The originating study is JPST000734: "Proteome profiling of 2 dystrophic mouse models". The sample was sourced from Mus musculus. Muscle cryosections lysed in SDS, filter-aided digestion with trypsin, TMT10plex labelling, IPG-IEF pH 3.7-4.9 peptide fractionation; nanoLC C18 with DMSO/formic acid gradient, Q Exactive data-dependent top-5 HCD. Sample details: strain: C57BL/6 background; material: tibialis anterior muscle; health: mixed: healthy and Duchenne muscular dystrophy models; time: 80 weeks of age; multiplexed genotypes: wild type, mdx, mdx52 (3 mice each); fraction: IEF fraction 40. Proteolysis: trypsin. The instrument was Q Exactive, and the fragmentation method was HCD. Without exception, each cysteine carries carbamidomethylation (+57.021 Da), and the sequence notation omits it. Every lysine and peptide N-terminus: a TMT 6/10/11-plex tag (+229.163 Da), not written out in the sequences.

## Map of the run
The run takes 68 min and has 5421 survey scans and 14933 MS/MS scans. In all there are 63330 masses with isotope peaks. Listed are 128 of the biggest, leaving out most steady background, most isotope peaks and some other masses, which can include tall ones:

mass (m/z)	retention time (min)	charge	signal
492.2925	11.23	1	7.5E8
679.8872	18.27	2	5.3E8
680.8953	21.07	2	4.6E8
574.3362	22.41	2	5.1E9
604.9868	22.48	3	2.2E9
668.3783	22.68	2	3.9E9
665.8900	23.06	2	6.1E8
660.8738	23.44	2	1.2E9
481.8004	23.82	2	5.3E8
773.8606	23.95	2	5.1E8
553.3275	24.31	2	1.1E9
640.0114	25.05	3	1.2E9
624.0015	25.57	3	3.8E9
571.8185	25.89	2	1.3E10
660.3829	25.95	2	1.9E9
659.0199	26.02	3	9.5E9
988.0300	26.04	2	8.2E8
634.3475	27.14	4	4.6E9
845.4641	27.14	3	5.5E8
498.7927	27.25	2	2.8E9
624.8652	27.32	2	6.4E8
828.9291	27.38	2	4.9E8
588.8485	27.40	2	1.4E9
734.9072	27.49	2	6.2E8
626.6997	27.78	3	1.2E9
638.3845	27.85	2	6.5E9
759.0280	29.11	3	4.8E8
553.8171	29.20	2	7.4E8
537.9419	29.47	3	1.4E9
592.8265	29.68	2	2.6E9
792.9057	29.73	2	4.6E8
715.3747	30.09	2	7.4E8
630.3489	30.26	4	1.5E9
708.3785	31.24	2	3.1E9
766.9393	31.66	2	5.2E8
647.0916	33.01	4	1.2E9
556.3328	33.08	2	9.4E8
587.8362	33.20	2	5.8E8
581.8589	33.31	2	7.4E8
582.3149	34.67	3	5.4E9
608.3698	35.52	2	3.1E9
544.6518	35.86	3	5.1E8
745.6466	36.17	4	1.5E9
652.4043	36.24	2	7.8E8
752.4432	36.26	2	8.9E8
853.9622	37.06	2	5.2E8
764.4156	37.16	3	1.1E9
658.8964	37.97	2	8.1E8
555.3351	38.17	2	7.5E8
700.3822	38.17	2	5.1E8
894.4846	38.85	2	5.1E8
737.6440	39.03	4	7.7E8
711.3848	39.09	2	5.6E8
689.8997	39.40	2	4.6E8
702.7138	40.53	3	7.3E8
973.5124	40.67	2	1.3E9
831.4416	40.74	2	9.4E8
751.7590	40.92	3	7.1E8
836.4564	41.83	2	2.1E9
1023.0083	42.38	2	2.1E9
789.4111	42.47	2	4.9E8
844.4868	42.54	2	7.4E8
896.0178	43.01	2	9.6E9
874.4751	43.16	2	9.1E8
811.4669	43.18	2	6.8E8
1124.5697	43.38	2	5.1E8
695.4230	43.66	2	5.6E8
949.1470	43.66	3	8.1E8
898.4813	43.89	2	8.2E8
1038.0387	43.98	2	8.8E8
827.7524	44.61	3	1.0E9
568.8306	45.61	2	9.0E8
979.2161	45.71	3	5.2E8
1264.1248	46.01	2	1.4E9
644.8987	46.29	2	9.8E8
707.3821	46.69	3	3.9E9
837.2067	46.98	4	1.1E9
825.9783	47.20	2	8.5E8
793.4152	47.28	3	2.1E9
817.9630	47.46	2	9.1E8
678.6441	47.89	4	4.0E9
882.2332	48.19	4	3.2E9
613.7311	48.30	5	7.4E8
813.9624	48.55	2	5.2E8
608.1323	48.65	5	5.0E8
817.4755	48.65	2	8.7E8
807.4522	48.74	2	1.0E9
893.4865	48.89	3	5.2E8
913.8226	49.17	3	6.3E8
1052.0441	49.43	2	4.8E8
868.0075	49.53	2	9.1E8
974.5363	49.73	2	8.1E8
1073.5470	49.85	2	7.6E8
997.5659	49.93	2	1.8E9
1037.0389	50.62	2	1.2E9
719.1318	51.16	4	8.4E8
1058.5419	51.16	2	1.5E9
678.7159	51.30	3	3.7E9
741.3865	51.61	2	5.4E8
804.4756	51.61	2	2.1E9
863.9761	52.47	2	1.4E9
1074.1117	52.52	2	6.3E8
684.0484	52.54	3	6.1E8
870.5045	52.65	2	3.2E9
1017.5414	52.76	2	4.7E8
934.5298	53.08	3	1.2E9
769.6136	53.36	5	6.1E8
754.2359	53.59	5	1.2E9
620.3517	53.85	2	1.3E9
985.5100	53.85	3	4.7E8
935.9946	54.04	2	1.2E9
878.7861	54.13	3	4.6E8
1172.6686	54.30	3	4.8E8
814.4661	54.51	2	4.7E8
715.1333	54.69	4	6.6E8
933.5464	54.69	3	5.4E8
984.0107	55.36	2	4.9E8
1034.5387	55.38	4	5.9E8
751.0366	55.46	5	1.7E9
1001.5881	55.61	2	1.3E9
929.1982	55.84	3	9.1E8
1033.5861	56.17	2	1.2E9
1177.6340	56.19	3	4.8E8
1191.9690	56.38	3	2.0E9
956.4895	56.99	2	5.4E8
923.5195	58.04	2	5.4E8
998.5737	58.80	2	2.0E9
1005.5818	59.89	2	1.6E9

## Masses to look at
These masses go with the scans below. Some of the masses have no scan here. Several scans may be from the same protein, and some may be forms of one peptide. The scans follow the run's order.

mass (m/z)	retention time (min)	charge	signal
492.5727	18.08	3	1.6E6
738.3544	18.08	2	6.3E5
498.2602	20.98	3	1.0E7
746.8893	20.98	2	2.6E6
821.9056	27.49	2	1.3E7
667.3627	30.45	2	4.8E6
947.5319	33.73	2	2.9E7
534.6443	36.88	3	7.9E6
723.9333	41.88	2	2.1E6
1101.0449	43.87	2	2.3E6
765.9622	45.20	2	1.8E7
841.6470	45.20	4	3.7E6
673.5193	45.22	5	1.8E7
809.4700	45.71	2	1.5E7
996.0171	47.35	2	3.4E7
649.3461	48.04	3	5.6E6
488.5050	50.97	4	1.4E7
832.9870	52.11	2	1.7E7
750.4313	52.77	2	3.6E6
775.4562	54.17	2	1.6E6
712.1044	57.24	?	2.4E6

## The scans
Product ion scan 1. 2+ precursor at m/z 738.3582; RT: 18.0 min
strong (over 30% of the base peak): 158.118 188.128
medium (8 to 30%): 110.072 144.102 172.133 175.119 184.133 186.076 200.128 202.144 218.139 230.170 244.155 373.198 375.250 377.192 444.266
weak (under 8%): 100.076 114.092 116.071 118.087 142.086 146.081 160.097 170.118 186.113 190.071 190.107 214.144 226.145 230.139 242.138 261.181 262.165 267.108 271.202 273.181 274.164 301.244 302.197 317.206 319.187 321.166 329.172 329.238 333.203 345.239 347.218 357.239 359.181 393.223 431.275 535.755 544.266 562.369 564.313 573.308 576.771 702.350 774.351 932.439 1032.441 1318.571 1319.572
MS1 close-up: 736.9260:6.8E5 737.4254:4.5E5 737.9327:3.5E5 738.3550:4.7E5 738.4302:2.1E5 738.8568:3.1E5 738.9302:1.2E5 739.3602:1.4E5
Peak annotations:
110.072	immonium H
175.119	y1
230.170	intact tag
301.244	a1
329.238	b1
444.266	b2
544.266	y4
573.308	b3
576.771	b8-H2O++
702.350	b4
774.351	y6
932.439	b6
1032.441	y8
Assignment: VDEETEHTMR
Est. probability: 90%
Alternatives: -

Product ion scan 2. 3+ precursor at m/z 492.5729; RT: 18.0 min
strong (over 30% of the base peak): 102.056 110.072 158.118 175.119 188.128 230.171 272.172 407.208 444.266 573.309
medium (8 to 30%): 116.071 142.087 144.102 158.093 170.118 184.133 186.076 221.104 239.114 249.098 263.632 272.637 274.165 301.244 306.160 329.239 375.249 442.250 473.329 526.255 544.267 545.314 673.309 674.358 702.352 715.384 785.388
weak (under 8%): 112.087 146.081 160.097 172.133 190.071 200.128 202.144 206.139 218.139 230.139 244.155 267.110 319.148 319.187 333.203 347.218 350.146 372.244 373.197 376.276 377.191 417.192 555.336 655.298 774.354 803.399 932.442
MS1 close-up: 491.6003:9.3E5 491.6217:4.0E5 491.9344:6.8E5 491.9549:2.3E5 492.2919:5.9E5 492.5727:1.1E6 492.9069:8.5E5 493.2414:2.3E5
Same neutral mass as scan 1, at another charge and at about the same time. Shared peaks include that scan's b1, b2, b3, b4, b6, y1, y4 and y6.
Peak annotations:
102.056	immonium E
110.072	immonium H
112.087	immonium R-NH3
158.093	y1-NH3
175.119	y1
221.104	internal HT-H2O
230.171	intact tag
239.114	internal HT
249.098	internal EH-H2O
263.632	y4-H2O++
267.110	internal EH
272.637	y4++
301.244	a1
306.160	y2
329.239	b1
407.208	y3
444.266	b2
526.255	y4-H2O
544.267	y4
545.314	a3
573.309	b3
655.298	y5-H2O
673.309	y5
674.358	a4
702.352	b4
774.354	y6
785.388	b5-H2O
803.399	b5
932.442	b6
Assignment: VDEETEHTMR
Est. probability: 99%
Alternatives: -

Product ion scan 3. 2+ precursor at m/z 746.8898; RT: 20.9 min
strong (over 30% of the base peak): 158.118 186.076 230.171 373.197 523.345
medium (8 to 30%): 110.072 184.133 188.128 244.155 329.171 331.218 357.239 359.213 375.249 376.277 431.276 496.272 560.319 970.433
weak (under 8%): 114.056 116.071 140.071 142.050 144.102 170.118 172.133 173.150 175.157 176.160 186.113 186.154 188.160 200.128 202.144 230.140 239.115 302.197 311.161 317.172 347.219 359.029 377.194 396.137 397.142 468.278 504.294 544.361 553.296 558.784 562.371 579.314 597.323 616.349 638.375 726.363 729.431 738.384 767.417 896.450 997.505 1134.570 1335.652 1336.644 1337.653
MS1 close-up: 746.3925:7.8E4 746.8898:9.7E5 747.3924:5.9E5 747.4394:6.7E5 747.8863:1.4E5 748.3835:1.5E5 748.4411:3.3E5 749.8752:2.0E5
Peak annotations:
110.072	immonium H
230.171	intact tag
331.218	a1
359.213	b1
376.277	y1
468.278	a2
496.272	b2
523.345	y2
558.784	y7-H2O++
579.314	b3-H2O
597.323	b3
638.375	y3
726.363	b4
738.384	precursor-NH3++
767.417	y4
896.450	y5
970.433	b6
997.505	y6
1134.570	y7
Assignment: EHTEEDFK
Est. probability: 99%
Alternatives: -

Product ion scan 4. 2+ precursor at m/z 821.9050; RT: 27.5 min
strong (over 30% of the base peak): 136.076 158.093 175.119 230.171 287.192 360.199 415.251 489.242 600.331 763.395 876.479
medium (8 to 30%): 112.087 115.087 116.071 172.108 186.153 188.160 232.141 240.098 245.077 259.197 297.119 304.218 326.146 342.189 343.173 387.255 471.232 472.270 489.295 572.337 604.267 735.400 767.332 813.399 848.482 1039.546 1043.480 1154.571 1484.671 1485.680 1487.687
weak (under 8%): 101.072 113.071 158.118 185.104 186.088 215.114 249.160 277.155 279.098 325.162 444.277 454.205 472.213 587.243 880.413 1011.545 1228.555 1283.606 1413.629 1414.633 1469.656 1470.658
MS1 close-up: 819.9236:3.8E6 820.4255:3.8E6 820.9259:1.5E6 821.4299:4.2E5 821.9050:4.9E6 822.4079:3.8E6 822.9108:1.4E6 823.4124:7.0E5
Peak annotations:
101.072	immonium Q
112.087	immonium R-NH3
136.076	immonium Y
158.093	y1-NH3
175.119	y1
186.088	internal QG
215.114	y2-NH3
230.171	intact tag
232.141	y2
245.077	internal DE
249.160	internal YL-CO
259.197	a1
277.155	internal YL
279.098	internal YD
287.192	b1
342.189	y3-H2O
343.173	y3-NH3
360.199	y3
387.255	a2
415.251	b2
444.277	a3
471.232	y4-H2O
472.213	y4-NH3
472.270	b3
489.242	y4
572.337	a4
587.243	y5-NH3
600.331	b4
604.267	y5
735.400	a5
763.395	b5
767.332	y6
813.399	precursor-NH3++
848.482	a6
876.479	b6
880.413	y7
1011.545	a7
1039.546	b7
1043.480	y8
1154.571	b8
1228.555	y10
1283.606	b9
Assignment: GQGQYLYDEQGR
Est. probability: 99%
Alternatives: -

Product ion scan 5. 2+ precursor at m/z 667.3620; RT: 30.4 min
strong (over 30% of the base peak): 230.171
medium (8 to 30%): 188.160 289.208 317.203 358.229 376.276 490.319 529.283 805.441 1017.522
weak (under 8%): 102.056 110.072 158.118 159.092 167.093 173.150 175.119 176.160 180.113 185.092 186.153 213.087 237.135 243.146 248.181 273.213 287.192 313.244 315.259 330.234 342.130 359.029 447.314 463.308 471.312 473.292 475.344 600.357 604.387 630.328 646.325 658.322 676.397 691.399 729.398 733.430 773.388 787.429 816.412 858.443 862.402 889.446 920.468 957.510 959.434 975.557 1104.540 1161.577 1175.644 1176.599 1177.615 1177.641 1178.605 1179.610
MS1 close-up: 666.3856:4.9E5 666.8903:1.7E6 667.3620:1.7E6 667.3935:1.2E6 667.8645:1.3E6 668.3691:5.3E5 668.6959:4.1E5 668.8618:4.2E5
Peak annotations:
102.056	immonium E
159.092	immonium W
230.171	intact tag
289.208	a1
317.203	b1
342.130	internal PDE
376.276	y1
473.292	y2-NH3
490.319	y2
529.283	b3
630.328	a4
658.322	b4
676.397	y3
787.429	y4-H2O
805.441	y4
920.468	y5
1017.522	y6
Assignment: SPDEWNK
Est. probability: 99%
Alternatives: -

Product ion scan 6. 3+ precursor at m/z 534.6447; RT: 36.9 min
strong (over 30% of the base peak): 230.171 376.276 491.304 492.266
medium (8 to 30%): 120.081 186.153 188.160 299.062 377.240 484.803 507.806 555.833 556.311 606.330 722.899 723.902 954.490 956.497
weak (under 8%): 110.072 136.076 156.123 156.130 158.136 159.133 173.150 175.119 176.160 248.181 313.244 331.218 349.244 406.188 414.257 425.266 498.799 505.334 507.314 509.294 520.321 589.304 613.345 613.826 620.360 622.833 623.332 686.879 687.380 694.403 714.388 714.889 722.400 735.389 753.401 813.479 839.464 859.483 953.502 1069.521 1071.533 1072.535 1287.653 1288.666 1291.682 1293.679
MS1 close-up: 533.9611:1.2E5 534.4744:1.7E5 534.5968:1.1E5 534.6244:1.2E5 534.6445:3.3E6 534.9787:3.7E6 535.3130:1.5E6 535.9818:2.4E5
Peak annotations:
120.081	immonium F
230.171	intact tag
349.244	a1
376.276	y1
377.240	b1
425.266	b3++
491.304	y2
492.266	b2
498.799	b4++
505.334	internal KF
555.833	y5++
556.311	b5++
589.304	y3-NH3
606.330	y3
613.345	y6++
613.826	b6++
620.360	internal DKF
735.389	y4-H2O
753.401	y4
Assignment: FDKFN[Deamidated]DK
Est. probability: 99%
Alternatives: -

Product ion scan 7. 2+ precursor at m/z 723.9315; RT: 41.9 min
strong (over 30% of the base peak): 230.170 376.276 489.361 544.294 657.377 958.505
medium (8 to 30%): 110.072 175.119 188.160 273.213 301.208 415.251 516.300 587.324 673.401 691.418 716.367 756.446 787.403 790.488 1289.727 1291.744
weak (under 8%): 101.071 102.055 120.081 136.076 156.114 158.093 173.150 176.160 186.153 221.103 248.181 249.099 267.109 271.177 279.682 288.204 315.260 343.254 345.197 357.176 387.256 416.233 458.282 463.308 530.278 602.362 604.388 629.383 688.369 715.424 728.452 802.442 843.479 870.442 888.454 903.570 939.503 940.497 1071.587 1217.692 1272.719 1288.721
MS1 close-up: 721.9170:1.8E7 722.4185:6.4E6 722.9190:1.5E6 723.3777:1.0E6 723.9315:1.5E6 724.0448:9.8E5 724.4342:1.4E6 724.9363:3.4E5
Peak annotations:
102.055	immonium E
230.170	intact tag
273.213	a1
301.208	b1
357.176	internal NEL
376.276	y1
387.256	a2
415.251	b2
489.361	y2
516.300	a3
544.294	b3
604.388	y3
629.383	a4
657.377	b4
691.418	y4
715.424	precursor-NH3++
728.452	a5
756.446	b5
790.488	y5
843.479	b6
903.570	y6
940.497	b7-H2O
958.505	b7
1071.587	b8
Assignment: ANELVSDIK
Est. probability: 99%
Alternatives: -

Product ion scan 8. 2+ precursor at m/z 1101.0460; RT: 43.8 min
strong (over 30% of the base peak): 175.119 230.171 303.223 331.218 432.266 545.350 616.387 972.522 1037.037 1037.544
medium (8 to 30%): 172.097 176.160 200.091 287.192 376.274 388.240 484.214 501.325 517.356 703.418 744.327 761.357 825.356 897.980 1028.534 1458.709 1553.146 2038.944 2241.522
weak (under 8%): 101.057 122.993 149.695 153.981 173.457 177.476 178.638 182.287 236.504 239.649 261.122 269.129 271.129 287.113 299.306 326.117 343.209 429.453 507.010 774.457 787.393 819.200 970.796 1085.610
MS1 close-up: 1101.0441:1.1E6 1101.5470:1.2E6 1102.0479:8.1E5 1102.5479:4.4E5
Peak annotations:
175.119	y1
230.171	intact tag
303.223	a1
331.218	b1
432.266	b2
517.356	a3
545.350	b3
616.387	b4
703.418	b5
761.357	y6-CH4SO
774.457	b6
825.356	y6
972.522	b8-CH4SO
1085.610	b9-CH4SO
Assignment: TTLASAM[Oxidation]DIQVPYNM[Oxidation]ER
Est. probability: 99%
Alternatives: -

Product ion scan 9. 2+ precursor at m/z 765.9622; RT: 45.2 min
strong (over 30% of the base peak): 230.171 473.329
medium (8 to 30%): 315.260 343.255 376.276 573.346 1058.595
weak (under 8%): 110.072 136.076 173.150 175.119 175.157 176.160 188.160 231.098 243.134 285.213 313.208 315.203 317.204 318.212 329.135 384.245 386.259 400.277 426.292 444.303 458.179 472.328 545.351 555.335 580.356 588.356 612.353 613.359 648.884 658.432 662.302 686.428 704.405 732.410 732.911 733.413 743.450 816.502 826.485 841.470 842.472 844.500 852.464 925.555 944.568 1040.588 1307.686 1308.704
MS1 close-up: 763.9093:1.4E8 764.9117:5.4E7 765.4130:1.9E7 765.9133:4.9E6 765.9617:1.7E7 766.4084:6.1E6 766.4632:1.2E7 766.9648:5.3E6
Peak annotations:
230.171	intact tag
231.098	internal TE
243.134	internal EL
315.260	a1
343.255	b1
376.276	y1
426.292	b2-H2O
444.303	b2
473.329	y2
545.351	a3
555.335	b3-H2O
573.346	b3
588.356	y3
658.432	a4
686.428	b4
743.450	b5
816.502	a6
826.485	b6-H2O
844.500	b6
925.555	b7-H2O
1040.588	b8-H2O
1058.595	b8
Assignment: LTELGTVDPK
Est. probability: 99%
Alternatives: -

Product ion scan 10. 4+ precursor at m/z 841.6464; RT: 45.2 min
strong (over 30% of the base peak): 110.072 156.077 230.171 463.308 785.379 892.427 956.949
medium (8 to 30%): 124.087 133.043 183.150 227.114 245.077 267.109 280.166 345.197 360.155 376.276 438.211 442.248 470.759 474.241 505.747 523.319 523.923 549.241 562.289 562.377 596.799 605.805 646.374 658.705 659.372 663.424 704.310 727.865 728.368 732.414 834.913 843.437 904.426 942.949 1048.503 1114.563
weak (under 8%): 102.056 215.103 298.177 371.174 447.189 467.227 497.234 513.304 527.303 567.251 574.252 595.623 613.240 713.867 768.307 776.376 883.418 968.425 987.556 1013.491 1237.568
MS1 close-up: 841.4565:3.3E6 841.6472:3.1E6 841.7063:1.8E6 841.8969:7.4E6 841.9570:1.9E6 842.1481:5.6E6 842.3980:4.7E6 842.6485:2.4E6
Peak annotations:
102.056	immonium E
110.072	immonium H
133.043	immonium C(cam)
156.077	y1
215.103	internal DV
227.114	y2
230.171	intact tag
245.077	internal DE
267.109	internal HE
280.166	internal ISP-H2O
298.177	internal ISP
345.197	b1
360.155	internal PFD
371.174	internal ICP
438.211	y4-CH4SO
447.189	internal SPFD
467.227	internal HEIS
474.241	b2
497.234	b7-NH3++
505.747	b7++
523.923	b12+++
562.289	b8++
567.251	y5-CH4SO
574.252	internal PFDVD
596.799	b9-H2O++
605.805	b9++
613.240	y5-H2O
704.310	y6-CH4SO
727.865	b11++
728.368	b11++ M+1
768.307	y6
776.376	b12-H2O++
785.379	b12++
834.913	b13++
883.418	b14-H2O++
892.427	b14++
904.426	y8-CH4SO
956.949	b15++
968.425	y8
1013.491	b16++
1114.563	y10-CH4SO
Assignment: DEGGRHEISPFDVDEICPISLHEM[Oxidation]QAH
Est. probability: 98%
Alternatives: -

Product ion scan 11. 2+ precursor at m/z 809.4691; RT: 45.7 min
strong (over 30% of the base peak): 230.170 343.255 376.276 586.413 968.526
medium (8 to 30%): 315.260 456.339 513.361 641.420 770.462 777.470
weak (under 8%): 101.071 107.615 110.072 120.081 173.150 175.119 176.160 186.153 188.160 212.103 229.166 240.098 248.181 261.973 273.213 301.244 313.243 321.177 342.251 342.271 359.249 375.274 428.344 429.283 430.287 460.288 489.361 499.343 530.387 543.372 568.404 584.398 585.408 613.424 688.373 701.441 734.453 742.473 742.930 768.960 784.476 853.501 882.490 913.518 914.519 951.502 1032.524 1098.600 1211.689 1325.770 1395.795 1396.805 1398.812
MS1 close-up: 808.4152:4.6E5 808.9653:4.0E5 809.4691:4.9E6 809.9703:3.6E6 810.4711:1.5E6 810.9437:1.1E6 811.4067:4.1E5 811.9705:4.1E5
Peak annotations:
101.071	immonium Q
230.170	intact tag
315.260	a1
343.255	b1
359.249	y1-NH3
376.276	y1
428.344	a2
456.339	b2
489.361	y2
513.361	b3
568.404	y3-H2O
586.413	y3
613.424	a4
641.420	b4
701.441	y4
770.462	b5
777.470	precursor-CH4SO++
784.476	y5-CH4SO
853.501	b6-CH4SO
913.518	y6-CH4SO
968.526	b7-CH4SO
1032.524	b7
1098.600	y8-CH4SO
1211.689	y9-CH4SO
Assignment: LLGQEM[Oxidation]DPLK
Est. probability: 99%
Alternatives: -

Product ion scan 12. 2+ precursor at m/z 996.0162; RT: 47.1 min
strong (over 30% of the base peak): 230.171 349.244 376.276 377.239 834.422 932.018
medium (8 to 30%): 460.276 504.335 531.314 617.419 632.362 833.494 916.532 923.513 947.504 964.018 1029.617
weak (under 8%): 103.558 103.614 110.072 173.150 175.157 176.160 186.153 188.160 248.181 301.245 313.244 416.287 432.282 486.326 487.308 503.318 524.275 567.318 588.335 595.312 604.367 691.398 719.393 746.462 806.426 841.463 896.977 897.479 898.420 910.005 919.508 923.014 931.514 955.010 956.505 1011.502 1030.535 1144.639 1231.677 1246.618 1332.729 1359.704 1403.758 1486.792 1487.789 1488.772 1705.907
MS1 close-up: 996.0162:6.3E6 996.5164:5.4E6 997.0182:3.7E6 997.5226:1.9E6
Peak annotations:
230.171	intact tag
349.244	a1
376.276	y1
377.239	b1
460.276	b2-CH4SO
486.326	y2-H2O
487.308	y2-NH3
504.335	y2
524.275	b2
531.314	b3-CH4SO
567.318	a3
595.312	b3
617.419	y3
632.362	b4-CH4SO
719.393	b5-CH4SO
746.462	y4
833.494	y5
834.422	b6-CH4SO
898.420	b6
916.532	y6-CH4SO
947.504	b7-CH4SO
964.018	precursor-CH4SO++
1011.502	b7
1029.617	y7-CH4SO
1144.639	y8-CH4SO
1231.677	y9-CH4SO
1332.729	y10-CH4SO
1403.758	y11-CH4SO
Assignment: FM[Oxidation]ATSDLM[Oxidation]SELQK
Est. probability: 99%
Alternatives: -

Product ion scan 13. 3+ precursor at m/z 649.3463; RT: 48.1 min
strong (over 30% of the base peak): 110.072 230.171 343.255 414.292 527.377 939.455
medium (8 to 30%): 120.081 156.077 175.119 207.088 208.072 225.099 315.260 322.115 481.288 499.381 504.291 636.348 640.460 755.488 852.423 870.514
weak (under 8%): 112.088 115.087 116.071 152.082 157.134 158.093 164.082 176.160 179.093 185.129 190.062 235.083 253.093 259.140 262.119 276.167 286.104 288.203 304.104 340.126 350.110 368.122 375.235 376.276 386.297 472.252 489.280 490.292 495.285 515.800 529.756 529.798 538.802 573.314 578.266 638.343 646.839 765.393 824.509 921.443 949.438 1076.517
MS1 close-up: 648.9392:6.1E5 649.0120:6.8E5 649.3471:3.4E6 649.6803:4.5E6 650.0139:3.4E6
Peak annotations:
110.072	immonium H
112.088	immonium R-NH3
120.081	immonium F
157.134	internal AL-CO
158.093	y1-NH3
175.119	y1
185.129	internal AL
207.088	internal HS-H2O
225.099	internal HS
230.171	intact tag
253.093	internal N[Deamidated]H
259.140	y2-NH3
262.119	internal FN
276.167	y2
315.260	a1
322.115	internal N[Deamidated]HS-H2O
340.126	internal N[Deamidated]HS
343.255	b1
368.122	internal DN[Deamidated]H
375.235	y3
386.297	a2
414.292	b2
472.252	y4-NH3
489.280	y4
495.285	b7-H2O++
499.381	a3
504.291	b7++
527.377	b3
529.756	y9-H2O++
538.802	b8-H2O++
636.348	y5
640.460	b4
646.839	b10-H2O++
755.488	b5
765.393	y6
852.423	y7
870.514	b6
921.443	y8-H2O
939.455	y8
1076.517	y9
Assignment: LALLDN[Deamidated]HSSEFNVTR
Est. probability: 99%
Alternatives: -

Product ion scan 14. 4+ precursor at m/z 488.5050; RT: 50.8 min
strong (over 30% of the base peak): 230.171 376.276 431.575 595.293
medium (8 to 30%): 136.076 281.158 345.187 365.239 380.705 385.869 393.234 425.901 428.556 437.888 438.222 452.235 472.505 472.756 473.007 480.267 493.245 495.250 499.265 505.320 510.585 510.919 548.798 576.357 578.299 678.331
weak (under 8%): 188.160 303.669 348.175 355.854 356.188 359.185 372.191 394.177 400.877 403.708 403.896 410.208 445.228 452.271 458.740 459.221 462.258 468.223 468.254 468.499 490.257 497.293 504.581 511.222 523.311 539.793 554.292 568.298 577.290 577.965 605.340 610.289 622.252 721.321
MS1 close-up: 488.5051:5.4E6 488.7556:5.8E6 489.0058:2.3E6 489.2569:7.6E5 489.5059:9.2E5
Peak annotations: no ion series assigned
Assignment: none found

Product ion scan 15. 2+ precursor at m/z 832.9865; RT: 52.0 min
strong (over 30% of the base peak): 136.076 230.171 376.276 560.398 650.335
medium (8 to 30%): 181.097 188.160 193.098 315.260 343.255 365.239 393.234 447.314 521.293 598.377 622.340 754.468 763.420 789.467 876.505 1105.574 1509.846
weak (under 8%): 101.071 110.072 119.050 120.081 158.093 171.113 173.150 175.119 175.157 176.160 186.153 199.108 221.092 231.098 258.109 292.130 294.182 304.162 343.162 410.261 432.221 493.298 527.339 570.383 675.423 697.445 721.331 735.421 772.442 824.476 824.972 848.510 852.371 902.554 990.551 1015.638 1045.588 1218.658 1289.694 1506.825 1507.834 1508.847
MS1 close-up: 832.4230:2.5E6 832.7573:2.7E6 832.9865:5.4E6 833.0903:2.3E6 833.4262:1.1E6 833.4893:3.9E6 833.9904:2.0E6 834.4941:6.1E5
Peak annotations:
101.071	immonium Q
136.076	immonium Y
230.171	intact tag
258.109	internal QE
343.162	internal IND
365.239	a1
376.276	y1
393.234	b1
447.314	y2
493.298	a2
521.293	b2
560.398	y3
622.340	a3
650.335	b3
675.423	y4
735.421	a4
763.420	b4
772.442	y5-NH3
789.467	y5
824.476	precursor-NH3++
824.972	precursor-NH3++ M+1
848.510	a5
876.505	b5
902.554	y6
990.551	b6
1015.638	y7
1105.574	b7
1218.658	b8
1289.694	b9
Assignment: YQELINDIAK
Est. probability: 99%
Alternatives: -

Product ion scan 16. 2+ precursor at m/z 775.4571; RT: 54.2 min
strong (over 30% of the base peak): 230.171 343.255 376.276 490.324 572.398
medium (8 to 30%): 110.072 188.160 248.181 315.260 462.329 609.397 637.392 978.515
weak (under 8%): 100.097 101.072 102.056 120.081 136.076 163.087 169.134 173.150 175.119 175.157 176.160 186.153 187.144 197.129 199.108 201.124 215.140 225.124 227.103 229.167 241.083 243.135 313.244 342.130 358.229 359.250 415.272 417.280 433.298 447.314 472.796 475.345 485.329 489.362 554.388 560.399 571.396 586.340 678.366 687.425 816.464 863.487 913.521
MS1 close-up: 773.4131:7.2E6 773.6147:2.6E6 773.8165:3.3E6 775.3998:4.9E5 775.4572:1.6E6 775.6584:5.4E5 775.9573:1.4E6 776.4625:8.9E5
Peak annotations:
102.056	immonium E
120.081	immonium F
169.134	internal PV-CO
197.129	internal PV
199.108	internal PE-CO
227.103	internal PE
230.171	intact tag
315.260	a1
342.130	internal PED
343.255	b1
359.250	y1-NH3
376.276	y1
462.329	a2
475.345	y2
490.324	b2
554.388	y3-H2O
572.398	y3
609.397	a3
637.392	b3
687.425	y4
816.464	y5
863.487	b5
913.521	y6
978.515	b6
Assignment: LFFPEDPVK
Est. probability: 99%
Alternatives: -

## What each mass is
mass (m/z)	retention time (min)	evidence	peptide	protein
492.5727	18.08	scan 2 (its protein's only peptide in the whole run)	VDEETEHTMR	Col12a1 (rests on one peptide)
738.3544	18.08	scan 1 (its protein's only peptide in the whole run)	VDEETEHTMR	Col12a1 (rests on one peptide)
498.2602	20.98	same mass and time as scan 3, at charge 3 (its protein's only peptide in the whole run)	EHTEEDFK	Mrpl48 (rests on one peptide)
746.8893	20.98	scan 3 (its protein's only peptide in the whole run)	EHTEEDFK	Mrpl48 (rests on one peptide)
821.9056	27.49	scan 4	GQGQYLYDEQGR	Phykpl
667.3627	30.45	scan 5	SPDEWNK	Ampd1
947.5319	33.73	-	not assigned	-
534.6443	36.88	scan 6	FDKFN[Deamidated]DK	Ampd1
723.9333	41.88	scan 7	ANELVSDIK	Nrap
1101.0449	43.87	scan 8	TTLASAM[Oxidation]DIQVPYNM[Oxidation]ER	Thnsl2
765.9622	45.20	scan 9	LTELGTVDPK	Iqgap1
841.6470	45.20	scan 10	DEGGRHEISPFDVDEICPISLHEM[Oxidation]QAH	Ampd1
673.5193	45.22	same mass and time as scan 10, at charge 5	DEGGRHEISPFDVDEICPISLHEM[Oxidation]QAH	Ampd1
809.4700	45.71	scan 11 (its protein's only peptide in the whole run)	LLGQEM[Oxidation]DPLK	Kyat1 (rests on one peptide)
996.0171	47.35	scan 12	FM[Oxidation]ATSDLM[Oxidation]SELQK	Cand2
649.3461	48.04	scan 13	LALLDN[Deamidated]HSSEFNVTR	Lonp1
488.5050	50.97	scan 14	not assigned	-
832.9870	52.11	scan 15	YQELINDIAK	Iqgap1
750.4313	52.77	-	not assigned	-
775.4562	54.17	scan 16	LFFPEDPVK	Phykpl
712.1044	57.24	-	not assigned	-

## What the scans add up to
- Scans 4 and 16: 2 peptides of 5-phosphohydroxy-L-lysine phospho-lyase (Phykpl, Q8R1K4). These scans cover residues 25-33 and 37-48 of its 467 residues.
- Scans 5, 6 and 10: 3 peptides of AMP deaminase 1 (Ampd1, Q3V1D3). These scans cover residues 31-57, 370-376 and 430-436 of its 745 residues.
- Scans 9 and 15: 2 peptides of Ras GTPase-activating-like protein IQGAP1 (Iqgap1, Q9JKF1). These scans cover residues 1466-1475 and 1478-1487 of its 1657 residues.